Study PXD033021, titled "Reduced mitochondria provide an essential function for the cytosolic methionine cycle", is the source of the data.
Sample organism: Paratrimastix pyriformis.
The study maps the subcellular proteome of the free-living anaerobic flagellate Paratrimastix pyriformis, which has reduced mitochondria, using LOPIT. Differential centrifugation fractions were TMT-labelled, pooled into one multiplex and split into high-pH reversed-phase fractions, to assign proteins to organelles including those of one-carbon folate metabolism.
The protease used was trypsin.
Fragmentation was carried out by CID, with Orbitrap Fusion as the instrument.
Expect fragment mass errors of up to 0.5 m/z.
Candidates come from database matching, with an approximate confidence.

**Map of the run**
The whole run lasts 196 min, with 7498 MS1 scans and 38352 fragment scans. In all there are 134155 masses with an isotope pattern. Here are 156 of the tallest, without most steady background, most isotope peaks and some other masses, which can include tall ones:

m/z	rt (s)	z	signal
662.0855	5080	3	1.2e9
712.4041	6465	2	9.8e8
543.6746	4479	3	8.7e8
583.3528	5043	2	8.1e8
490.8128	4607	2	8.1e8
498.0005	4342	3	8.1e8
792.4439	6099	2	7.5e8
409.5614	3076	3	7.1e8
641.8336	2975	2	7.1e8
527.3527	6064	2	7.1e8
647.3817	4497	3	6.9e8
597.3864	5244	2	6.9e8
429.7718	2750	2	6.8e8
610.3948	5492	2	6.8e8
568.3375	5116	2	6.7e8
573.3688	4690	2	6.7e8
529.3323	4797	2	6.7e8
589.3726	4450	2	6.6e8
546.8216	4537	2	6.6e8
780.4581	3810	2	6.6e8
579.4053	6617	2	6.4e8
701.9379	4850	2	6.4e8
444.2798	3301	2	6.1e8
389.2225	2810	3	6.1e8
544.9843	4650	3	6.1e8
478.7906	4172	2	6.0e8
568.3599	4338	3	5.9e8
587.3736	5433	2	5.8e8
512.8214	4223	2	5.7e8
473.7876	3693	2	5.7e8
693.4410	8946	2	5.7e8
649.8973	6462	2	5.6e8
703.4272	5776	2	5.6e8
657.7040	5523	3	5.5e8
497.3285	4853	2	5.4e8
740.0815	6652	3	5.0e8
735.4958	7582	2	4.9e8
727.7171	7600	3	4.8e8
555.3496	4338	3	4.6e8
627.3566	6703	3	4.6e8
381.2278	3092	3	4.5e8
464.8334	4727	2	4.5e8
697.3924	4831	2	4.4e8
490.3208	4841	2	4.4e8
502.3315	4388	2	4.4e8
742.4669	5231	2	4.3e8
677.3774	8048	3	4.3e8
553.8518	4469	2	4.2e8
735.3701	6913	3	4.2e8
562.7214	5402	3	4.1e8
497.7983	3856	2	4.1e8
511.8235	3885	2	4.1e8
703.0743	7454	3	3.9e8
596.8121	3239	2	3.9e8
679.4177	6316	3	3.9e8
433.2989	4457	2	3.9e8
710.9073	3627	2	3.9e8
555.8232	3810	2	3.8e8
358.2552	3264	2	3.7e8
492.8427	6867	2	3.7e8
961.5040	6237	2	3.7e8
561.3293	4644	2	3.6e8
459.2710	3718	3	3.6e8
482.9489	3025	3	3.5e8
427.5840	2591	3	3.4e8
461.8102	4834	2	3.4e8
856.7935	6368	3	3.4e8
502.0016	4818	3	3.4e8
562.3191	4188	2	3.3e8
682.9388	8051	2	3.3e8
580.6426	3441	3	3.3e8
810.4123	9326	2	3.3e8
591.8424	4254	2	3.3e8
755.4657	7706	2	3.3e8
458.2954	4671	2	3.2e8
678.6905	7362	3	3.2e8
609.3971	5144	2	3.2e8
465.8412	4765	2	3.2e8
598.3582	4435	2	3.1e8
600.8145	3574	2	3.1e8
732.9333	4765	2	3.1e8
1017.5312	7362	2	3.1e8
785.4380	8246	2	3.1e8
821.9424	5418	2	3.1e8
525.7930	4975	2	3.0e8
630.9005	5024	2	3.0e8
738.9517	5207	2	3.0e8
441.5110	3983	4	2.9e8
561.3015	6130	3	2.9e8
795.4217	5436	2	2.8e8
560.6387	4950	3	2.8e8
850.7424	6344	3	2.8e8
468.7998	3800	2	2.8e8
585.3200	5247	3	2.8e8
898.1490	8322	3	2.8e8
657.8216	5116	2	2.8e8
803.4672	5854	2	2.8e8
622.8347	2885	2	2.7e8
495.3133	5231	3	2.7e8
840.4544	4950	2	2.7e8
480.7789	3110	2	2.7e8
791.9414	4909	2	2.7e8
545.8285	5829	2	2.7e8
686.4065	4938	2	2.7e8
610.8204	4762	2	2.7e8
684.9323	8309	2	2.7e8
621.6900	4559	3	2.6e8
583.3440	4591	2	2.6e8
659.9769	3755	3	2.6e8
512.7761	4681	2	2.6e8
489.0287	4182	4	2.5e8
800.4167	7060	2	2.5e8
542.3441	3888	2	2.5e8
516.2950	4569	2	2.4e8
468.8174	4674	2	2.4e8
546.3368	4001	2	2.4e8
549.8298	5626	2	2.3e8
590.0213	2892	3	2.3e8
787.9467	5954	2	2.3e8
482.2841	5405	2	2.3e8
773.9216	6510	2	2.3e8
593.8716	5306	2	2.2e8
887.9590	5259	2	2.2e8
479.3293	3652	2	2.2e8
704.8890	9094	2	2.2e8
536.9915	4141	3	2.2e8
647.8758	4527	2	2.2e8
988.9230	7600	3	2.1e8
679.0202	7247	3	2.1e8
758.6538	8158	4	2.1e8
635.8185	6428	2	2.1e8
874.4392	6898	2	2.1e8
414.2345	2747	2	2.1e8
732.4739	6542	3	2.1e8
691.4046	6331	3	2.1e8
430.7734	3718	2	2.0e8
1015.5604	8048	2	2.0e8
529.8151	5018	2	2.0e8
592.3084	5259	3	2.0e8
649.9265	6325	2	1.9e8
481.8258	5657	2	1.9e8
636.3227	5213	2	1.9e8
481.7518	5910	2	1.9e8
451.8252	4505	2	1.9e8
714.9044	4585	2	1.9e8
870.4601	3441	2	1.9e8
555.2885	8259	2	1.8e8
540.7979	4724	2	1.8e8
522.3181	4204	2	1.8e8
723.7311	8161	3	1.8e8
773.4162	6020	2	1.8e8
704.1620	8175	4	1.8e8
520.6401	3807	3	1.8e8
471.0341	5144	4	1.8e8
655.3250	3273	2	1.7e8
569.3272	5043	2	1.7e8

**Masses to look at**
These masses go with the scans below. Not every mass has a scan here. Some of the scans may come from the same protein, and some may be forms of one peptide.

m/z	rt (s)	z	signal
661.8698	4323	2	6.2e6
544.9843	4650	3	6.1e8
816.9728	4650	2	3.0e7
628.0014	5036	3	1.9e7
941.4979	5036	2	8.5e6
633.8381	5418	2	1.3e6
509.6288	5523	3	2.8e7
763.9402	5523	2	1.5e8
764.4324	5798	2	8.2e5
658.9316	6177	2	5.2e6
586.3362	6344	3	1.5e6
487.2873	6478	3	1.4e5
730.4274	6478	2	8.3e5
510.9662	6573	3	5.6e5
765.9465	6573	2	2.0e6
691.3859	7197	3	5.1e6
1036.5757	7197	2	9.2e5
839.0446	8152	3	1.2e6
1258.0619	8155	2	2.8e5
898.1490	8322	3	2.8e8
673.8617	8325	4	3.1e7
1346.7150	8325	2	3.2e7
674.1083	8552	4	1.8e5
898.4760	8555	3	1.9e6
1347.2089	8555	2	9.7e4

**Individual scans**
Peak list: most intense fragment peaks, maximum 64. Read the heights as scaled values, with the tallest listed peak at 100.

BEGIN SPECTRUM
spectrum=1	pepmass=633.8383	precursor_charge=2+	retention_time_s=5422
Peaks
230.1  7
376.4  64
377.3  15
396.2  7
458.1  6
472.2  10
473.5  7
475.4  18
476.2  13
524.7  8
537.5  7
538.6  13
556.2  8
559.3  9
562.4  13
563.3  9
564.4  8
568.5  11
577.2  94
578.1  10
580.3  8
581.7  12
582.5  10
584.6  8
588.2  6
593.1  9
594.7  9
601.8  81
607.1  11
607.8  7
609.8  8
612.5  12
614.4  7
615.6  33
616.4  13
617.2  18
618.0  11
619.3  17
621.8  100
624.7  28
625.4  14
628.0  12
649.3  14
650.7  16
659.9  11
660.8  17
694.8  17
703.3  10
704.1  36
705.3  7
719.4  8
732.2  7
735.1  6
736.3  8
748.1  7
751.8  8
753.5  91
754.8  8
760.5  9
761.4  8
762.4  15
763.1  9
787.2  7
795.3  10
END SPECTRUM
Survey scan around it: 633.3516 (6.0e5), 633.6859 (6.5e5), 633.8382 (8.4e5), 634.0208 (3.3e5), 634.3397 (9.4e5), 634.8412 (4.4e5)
Peak labels: nothing assigned
Match: unassigned

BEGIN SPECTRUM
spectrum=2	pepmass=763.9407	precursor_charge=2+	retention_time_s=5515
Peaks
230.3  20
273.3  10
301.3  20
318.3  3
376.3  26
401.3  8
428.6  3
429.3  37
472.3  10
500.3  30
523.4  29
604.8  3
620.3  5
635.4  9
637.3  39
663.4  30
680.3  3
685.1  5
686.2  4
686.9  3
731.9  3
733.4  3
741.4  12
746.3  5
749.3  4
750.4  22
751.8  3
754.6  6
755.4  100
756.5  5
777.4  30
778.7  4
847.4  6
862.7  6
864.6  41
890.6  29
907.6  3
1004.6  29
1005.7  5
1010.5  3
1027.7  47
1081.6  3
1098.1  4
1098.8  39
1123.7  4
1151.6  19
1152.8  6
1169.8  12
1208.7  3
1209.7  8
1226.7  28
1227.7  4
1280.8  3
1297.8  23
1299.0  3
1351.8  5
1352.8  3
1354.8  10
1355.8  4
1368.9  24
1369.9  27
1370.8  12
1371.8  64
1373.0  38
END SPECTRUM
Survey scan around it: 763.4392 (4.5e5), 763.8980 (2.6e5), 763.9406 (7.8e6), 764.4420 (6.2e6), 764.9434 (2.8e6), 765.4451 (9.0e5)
Peak labels:
376.3,y1
523.4,y2
637.3,y3
750.4,y4
864.6,y5
1027.7,y6
1098.8,y7
1226.7,y8
301.3,b1
429.3,b2
500.3,b3
663.4,b4
777.4,b5
890.6,b6
1004.6,b7
1151.6,b8
733.4,y4-NH3
1010.5,y6-NH3
1081.6,y7-NH3
1208.7,y8-H2O
1209.7,y8-NH3
273.3,a1
401.3,a2
472.3,a3
635.4,a4
1123.7,a8
755.4,precursor-H2O^2+
1005.7,b7 iso1
1152.8,b8 iso1
1227.7,y8 iso1
Match: [TMT6plex]-AQAYNLNFK[TMT6plex]
Certainty: 0.99

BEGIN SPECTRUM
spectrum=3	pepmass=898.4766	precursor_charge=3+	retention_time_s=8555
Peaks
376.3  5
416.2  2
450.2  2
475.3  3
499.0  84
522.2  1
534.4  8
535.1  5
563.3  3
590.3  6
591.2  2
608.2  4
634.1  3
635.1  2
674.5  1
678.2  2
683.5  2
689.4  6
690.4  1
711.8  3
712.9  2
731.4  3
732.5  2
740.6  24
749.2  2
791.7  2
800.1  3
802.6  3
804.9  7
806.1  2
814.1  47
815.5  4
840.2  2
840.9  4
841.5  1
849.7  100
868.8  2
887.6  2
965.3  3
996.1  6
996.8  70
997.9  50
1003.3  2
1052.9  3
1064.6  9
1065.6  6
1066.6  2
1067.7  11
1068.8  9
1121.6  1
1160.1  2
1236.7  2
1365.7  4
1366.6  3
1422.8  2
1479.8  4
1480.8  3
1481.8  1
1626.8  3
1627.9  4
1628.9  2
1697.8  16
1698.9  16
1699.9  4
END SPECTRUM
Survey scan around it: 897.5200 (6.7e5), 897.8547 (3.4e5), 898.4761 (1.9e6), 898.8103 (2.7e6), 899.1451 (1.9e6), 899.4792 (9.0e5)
Peak labels:
376.3,y1
475.3,y2
590.3,y3
689.4,y4
802.6,y5
996.8,y7
499.0,y7^2+
1067.7,y8
534.4,y8^2+
815.5,y14^2+
563.3,b3
1064.6,b8
1121.6,b9
1365.7,b11
683.5,b11^2+
711.8,b12^2+
1479.8,b13
740.6,b13^2+
1626.8,b14
814.1,b14^2+
1697.8,b15
849.7,b15^2+
804.9,b14-H2O^2+
591.2,y3 iso1
690.4,y4 iso1
997.9,y7 iso1
1065.6,b8 iso1
1068.8,y8 iso1
1366.6,b11 iso1
1480.8,b13 iso1
1698.9,b15 iso1
Match: [TMT6plex]-YGIDATN[Deamidated]VGDEGGFAPPIVDVK[TMT6plex]
Certainty: 0.95

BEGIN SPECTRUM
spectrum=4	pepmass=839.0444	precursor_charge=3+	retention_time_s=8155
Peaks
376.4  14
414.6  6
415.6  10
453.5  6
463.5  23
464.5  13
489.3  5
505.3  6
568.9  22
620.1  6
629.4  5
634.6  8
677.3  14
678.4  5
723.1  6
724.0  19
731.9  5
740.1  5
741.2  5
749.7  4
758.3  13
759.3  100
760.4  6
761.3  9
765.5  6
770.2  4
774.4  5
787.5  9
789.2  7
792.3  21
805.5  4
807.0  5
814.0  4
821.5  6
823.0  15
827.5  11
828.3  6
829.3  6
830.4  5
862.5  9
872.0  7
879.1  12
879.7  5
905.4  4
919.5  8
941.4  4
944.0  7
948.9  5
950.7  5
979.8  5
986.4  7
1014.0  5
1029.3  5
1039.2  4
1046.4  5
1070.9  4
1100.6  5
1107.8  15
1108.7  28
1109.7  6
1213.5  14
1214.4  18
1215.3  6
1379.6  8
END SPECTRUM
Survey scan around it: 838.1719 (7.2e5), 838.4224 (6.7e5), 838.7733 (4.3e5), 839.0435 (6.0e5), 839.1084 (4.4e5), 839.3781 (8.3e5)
Peak labels:
376.4,y1
505.3,y2
677.3,y4
792.3,y5
905.4,y6
568.9,y8^2+
765.5,y11^2+
823.0,y12^2+
879.1,y13^2+
944.0,y14^2+
1100.6,y17^2+
1214.4,y19^2+
629.4,b6
758.3,b7
986.4,b9
1379.6,b12
862.5,b15^2+
774.4,y5-H2O
761.3,b13-H2O^2+
678.4,y4 iso1
Match: SVENQAELDDFMC[Carbamidomethyl]ALDGDEK[TMT6plex]
Certainty: 0.99

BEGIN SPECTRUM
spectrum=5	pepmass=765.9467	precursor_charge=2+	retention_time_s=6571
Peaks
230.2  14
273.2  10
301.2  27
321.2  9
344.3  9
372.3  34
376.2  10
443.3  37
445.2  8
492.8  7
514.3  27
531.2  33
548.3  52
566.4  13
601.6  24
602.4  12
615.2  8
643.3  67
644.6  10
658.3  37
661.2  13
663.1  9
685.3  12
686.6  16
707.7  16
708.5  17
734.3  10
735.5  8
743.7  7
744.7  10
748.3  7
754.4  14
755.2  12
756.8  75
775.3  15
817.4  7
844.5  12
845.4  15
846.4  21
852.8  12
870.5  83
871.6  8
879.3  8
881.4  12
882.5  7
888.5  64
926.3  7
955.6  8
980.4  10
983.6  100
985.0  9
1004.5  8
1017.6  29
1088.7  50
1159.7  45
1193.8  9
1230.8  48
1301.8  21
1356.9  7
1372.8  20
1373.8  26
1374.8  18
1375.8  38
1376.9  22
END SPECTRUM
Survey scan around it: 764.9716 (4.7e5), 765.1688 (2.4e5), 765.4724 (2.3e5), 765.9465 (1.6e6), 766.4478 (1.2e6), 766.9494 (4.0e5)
Peak labels:
548.3,y4
888.5,y7
445.2,y7^2+
1017.6,y8
1088.7,y9
1159.7,y10
1230.8,y11
301.2,b1
372.3,b2
443.3,b3
514.3,b4
643.3,b5
870.5,b7
983.6,b8
1193.8,b10
1356.9,b11
321.2,y2-NH3
273.2,a1
344.3,a2
955.6,a8
756.8,precursor-H2O^2+
871.6,b7 iso1
Match: [TMT6plex]-AAAAELNIPLYR
Certainty: 0.99

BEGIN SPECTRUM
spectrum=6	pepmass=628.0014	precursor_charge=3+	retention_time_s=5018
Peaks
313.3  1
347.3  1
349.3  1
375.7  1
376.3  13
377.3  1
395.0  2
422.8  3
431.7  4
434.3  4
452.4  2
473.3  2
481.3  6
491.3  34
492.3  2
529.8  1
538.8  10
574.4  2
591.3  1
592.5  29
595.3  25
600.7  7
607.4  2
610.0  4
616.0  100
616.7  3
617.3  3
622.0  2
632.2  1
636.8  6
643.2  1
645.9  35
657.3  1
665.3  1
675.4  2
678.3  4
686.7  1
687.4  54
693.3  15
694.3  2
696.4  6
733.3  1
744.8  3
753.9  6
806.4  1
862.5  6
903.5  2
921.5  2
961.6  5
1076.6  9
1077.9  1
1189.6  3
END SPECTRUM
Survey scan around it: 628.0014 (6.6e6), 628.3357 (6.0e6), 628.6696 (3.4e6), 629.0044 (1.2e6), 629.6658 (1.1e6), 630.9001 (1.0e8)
Peak labels:
376.3,y1
491.3,y2
592.5,y3
693.3,y4
434.3,b2
862.5,b6
431.7,b6^2+
961.6,b7
481.3,b7^2+
1076.6,b8
538.8,b8^2+
1189.6,b9
595.3,b9^2+
645.9,b10^2+
696.4,b11^2+
753.9,b12^2+
903.5,y6-H2O
452.4,y6-H2O^2+
422.8,b6-H2O^2+
636.8,b10-H2O^2+
687.4,b11-H2O^2+
744.8,b12-H2O^2+
377.3,y1 iso1
492.3,y2 iso1
694.3,y4 iso1
Match: [TMT6plex]-GM[Oxidation]PTTEVDLTTDK[TMT6plex]
Certainty: 0.99

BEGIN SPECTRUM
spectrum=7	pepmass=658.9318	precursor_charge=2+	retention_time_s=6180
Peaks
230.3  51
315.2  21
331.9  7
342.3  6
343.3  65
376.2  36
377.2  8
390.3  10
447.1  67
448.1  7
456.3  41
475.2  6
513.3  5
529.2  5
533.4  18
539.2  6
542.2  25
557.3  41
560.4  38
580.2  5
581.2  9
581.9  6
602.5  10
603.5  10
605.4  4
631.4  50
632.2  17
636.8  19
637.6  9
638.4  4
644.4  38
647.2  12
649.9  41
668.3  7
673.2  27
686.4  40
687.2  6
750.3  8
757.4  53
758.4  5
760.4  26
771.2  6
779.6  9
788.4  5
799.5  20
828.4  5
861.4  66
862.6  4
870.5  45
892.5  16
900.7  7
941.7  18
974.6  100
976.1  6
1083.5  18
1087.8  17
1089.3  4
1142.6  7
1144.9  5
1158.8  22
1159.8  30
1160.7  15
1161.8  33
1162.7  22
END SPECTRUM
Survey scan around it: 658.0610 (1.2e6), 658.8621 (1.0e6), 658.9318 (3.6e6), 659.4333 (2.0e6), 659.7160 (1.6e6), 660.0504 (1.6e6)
Peak labels:
376.2,y1
447.1,y2
560.4,y3
631.4,y4
760.4,y5
861.4,y6
974.6,y7
343.3,b1
456.3,b2
557.3,b3
686.4,b4
757.4,b5
870.5,b6
941.7,b7
542.2,y3-H2O
539.2,b3-H2O
668.3,b4-H2O
315.2,a1
529.2,a3
649.9,precursor-H2O^2+
377.2,y1 iso1
448.1,y2 iso1
632.2,y4 iso1
687.2,b4 iso1
758.4,b5 iso1
862.6,y6 iso1
Match: [TMT6plex]-ILTEAIAK[TMT6plex]
Certainty: 0.99

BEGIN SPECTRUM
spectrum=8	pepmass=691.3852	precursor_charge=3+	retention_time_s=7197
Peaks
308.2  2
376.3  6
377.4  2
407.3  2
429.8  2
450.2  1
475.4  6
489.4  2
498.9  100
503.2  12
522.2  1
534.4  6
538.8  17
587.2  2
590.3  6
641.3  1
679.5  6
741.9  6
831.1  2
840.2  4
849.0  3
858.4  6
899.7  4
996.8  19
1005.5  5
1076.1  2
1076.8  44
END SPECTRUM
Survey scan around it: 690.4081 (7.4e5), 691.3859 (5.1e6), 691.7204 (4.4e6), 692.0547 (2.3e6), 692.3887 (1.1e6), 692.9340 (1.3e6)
Compared with scan 3, the neutral mass is about 621.27 Da lighter. Recurring here: scan 3's y1, y2, y3, y7, y7^2+ and y8^2+. Shifted by that mass, divided by the ion's charge: that scan's b13 to 858.4 (b7 here), b14 to 1005.5 (b8 here), b14^2+ to 503.2 (b8^2+ here), b15 to 1076.8 (b9 here), b15^2+ to 538.8 (b9^2+ here).
Peak labels:
376.3,y1
475.4,y2
590.3,y3
899.7,y6
996.8,y7
498.9,y7^2+
534.4,y8^2+
858.4,b7
1005.5,b8
503.2,b8^2+
1076.8,b9
538.8,b9^2+
741.9,b13^2+
849.0,b15^2+
377.4,y1 iso1
Match: [TMT6plex]-NVGDEGGFAPPIVDVK[TMT6plex]
Certainty: 0.90

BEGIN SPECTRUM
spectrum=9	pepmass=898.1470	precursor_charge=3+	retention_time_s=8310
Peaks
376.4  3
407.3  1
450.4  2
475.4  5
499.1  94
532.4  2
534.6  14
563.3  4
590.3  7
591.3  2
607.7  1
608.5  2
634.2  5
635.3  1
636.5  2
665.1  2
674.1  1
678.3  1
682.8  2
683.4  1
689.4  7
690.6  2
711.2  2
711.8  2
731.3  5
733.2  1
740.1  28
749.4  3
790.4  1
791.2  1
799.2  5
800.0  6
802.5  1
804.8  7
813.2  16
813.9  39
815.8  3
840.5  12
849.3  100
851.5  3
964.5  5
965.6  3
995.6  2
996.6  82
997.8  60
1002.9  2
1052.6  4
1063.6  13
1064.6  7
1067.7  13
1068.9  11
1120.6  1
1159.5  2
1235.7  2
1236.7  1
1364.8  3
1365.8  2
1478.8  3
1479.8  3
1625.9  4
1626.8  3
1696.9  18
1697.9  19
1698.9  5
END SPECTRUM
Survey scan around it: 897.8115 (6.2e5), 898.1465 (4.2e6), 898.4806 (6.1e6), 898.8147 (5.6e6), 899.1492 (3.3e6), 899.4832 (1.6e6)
Against scan 3, this peptide measures about 0.99 Da lighter. Recurring here: that scan's y2, y3, y4, y7, y7^2+, y8, y8^2+ and y14^2+.
Peak labels:
376.4,y1
475.4,y2
590.3,y3
689.4,y4
996.6,y7
499.1,y7^2+
1067.7,y8
534.6,y8^2+
815.8,y14^2+
563.3,b3
749.4,b5
964.5,b7
1063.6,b8
1120.6,b9
1364.8,b11
682.8,b11^2+
1478.8,b13
740.1,b13^2+
1625.9,b14
813.2,b14^2+
1696.9,b15
849.3,b15^2+
591.3,y3 iso1
690.6,y4 iso1
965.6,b7 iso1
997.8,y7 iso1
1064.6,b8 iso1
1365.8,b11 iso1
1479.8,b13 iso1
1626.8,b14 iso1
1697.9,b15 iso1
Match: [TMT6plex]-YGIDATNVGDEGGFAPPIVDVK[TMT6plex]
Certainty: 0.99

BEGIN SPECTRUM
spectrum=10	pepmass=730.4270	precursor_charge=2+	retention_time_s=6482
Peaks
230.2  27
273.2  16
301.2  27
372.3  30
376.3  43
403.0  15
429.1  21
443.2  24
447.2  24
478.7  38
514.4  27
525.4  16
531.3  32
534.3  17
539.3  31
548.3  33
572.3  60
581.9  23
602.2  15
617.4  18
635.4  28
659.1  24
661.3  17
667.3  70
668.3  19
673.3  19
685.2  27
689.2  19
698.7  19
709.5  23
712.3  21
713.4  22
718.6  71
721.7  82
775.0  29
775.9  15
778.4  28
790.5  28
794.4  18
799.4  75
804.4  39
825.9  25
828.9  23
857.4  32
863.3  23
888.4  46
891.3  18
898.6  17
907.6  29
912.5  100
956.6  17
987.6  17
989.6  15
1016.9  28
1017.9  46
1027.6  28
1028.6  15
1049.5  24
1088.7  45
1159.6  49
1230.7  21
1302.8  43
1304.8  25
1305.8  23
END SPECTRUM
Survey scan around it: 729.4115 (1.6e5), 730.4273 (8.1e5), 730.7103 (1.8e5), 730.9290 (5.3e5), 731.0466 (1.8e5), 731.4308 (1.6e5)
Compared with scan 5, the neutral mass is about 71.04 Da lighter. Recurring here: that scan's b1, b2, b3, y4, y7, y9 and y10. Moved by the same mass: scan 5's b5 to 572.3 (b4 here), b7 to 799.4 (b6 here), b8 to 912.5 (b7 here).
Peak labels:
548.3,y4
661.3,y5
888.4,y7
1088.7,y9
1159.6,y10
301.2,b1
372.3,b2
443.2,b3
572.3,b4
799.4,b6
912.5,b7
531.3,y4-NH3
273.2,a1
721.7,precursor-H2O^2+
Match: [TMT6plex]-AAAELNIPLYR
Certainty: 0.99

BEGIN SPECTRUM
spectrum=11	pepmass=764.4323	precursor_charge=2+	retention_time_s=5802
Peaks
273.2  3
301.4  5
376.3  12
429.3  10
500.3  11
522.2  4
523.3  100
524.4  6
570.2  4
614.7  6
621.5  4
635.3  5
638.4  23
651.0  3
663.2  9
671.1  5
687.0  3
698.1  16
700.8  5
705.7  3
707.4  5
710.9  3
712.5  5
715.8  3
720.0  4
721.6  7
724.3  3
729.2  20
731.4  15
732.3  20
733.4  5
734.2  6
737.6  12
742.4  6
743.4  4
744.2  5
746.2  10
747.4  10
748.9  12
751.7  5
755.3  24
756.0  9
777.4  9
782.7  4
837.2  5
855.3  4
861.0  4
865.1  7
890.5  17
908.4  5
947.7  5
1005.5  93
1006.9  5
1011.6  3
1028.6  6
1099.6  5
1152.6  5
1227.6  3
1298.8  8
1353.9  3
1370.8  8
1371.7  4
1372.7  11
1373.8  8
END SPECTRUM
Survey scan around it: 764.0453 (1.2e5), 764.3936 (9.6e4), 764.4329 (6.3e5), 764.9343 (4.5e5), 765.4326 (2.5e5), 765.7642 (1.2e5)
Against scan 2, this peptide measures about 0.98 Da heavier. The peaks in common include that scan's b2, b3, b5, b6, y1 and y2.
Peak labels:
376.3,y1
523.3,y2
638.4,y3
1028.6,y6
1099.6,y7
1227.6,y8
429.3,b2
500.3,b3
777.4,b5
890.5,b6
1005.5,b7
1152.6,b8
1011.6,y6-NH3
273.2,a1
755.3,precursor-H2O^2+
524.4,y2 iso1
Match: [TMT6plex]-AQAYNLN[Deamidated]FK[TMT6plex]
Certainty: 0.99

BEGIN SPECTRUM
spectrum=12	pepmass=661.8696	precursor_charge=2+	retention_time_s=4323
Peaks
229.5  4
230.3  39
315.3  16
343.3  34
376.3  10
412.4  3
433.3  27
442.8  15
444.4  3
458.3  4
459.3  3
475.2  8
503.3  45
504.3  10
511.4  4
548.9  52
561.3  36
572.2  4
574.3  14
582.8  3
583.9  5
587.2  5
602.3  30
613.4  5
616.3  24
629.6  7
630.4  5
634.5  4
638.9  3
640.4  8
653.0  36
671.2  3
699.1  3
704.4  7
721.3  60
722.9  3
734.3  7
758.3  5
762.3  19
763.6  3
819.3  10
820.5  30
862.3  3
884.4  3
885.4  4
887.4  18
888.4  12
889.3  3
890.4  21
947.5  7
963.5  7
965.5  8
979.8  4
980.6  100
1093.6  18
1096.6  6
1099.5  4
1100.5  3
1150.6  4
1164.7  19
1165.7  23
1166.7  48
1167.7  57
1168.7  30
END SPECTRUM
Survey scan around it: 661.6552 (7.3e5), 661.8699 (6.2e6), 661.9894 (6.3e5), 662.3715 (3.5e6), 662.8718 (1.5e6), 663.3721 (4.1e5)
Peak labels:
376.3,y1
433.3,y2
504.3,y3
561.3,y4
721.3,y5
820.5,y6
980.6,y7
343.3,b1
503.3,b2
602.3,b3
762.3,b4
819.3,b5
890.4,b6
947.5,b7
704.4,y5-NH3
963.5,y7-NH3
315.3,a1
475.2,a2
574.3,a3
734.3,a4
653.0,precursor-H2O^2+
Match: [TMT6plex]-IC[Carbamidomethyl]VC[Carbamidomethyl]GAGK[TMT6plex]
Certainty: 0.99

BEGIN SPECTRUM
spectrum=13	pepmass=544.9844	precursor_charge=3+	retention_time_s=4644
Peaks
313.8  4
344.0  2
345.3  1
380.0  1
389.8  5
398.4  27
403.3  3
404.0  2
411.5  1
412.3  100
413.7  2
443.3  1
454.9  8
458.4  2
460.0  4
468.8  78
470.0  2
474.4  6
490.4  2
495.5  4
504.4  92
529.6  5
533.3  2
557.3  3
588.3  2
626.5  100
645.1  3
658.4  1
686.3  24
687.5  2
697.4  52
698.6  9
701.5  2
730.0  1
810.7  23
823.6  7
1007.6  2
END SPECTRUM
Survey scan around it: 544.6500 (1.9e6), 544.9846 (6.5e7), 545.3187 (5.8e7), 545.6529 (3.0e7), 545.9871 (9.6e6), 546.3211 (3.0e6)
Peak labels:
458.4,y4
626.5,y6
313.8,y6^2+
697.4,y7
810.7,y8
474.4,y9^2+
557.3,b3
686.3,b4
823.6,b5
412.3,b5^2+
468.8,b6^2+
504.4,b7^2+
645.1,b10^2+
460.0,b6-H2O^2+
495.5,b7-H2O^2+
687.5,b4 iso1
698.6,y7 iso1
Match: [TMT6plex]-NVNEHLAPALIGR
Certainty: 0.99

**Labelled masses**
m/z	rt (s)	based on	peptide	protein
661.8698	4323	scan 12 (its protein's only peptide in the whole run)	[TMT6plex]-IC[Carbamidomethyl]VC[Carbamidomethyl]GAGK[TMT6plex]	66 kDa stress protein (A0ABQ8UDW7) (rests on one peptide)
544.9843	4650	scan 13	[TMT6plex]-NVNEHLAPALIGR	phosphopyruvate hydratase (A0SNX4)
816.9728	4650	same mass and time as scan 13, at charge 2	[TMT6plex]-NVNEHLAPALIGR	phosphopyruvate hydratase (A0SNX4)
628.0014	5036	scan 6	[TMT6plex]-GM[Oxidation]PTTEVDLTTDK[TMT6plex]	phosphopyruvate hydratase (A0SNX4)
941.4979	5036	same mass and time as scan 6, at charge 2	[TMT6plex]-GM[Oxidation]PTTEVDLTTDK[TMT6plex]	phosphopyruvate hydratase (A0SNX4)
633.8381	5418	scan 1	unassigned	-
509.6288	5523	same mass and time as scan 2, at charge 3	[TMT6plex]-AQAYNLNFK[TMT6plex]	phosphopyruvate hydratase (A0SNX4)
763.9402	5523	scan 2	[TMT6plex]-AQAYNLNFK[TMT6plex]	phosphopyruvate hydratase (A0SNX4)
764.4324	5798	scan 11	[TMT6plex]-AQAYNLN[Deamidated]FK[TMT6plex]	phosphopyruvate hydratase (A0SNX4)
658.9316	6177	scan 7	[TMT6plex]-ILTEAIAK[TMT6plex]	phosphopyruvate hydratase (A0SNX4)
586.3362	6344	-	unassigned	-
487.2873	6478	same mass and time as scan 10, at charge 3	[TMT6plex]-AAAELNIPLYR	phosphopyruvate hydratase (A0SNX4)
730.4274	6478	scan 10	[TMT6plex]-AAAELNIPLYR	phosphopyruvate hydratase (A0SNX4)
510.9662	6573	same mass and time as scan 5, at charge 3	[TMT6plex]-AAAAELNIPLYR	phosphopyruvate hydratase (A0SNX4)
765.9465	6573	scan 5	[TMT6plex]-AAAAELNIPLYR	phosphopyruvate hydratase (A0SNX4)
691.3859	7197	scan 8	[TMT6plex]-NVGDEGGFAPPIVDVK[TMT6plex]	phosphopyruvate hydratase (A0SNX4)
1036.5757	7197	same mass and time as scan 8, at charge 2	[TMT6plex]-NVGDEGGFAPPIVDVK[TMT6plex]	phosphopyruvate hydratase (A0SNX4)
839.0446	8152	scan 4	SVENQAELDDFMC[Carbamidomethyl]ALDGDEK[TMT6plex]	phosphopyruvate hydratase (A0SNX4)
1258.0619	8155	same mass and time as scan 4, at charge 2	SVENQAELDDFMC[Carbamidomethyl]ALDGDEK[TMT6plex]	phosphopyruvate hydratase (A0SNX4)
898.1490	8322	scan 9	[TMT6plex]-YGIDATNVGDEGGFAPPIVDVK[TMT6plex]	phosphopyruvate hydratase (A0SNX4)
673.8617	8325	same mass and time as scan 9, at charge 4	[TMT6plex]-YGIDATNVGDEGGFAPPIVDVK[TMT6plex]	phosphopyruvate hydratase (A0SNX4)
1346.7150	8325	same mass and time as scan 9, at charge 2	[TMT6plex]-YGIDATNVGDEGGFAPPIVDVK[TMT6plex]	phosphopyruvate hydratase (A0SNX4)
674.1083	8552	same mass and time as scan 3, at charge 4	[TMT6plex]-YGIDATN[Deamidated]VGDEGGFAPPIVDVK[TMT6plex]	phosphopyruvate hydratase (A0SNX4)
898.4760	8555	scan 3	[TMT6plex]-YGIDATN[Deamidated]VGDEGGFAPPIVDVK[TMT6plex]	phosphopyruvate hydratase (A0SNX4)
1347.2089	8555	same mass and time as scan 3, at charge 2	[TMT6plex]-YGIDATN[Deamidated]VGDEGGFAPPIVDVK[TMT6plex]	phosphopyruvate hydratase (A0SNX4)

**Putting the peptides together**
- Scans 2, 3, 4, 5, 6, 7, 8, 9, 10, 11 and 13: 9 peptides of phosphopyruvate hydratase (PAPYR_1396, A0SNX4). These scans cover residues 18-30, 69-101, 120-131, 199-220, 225-232 and 255-263 of its 440 residues.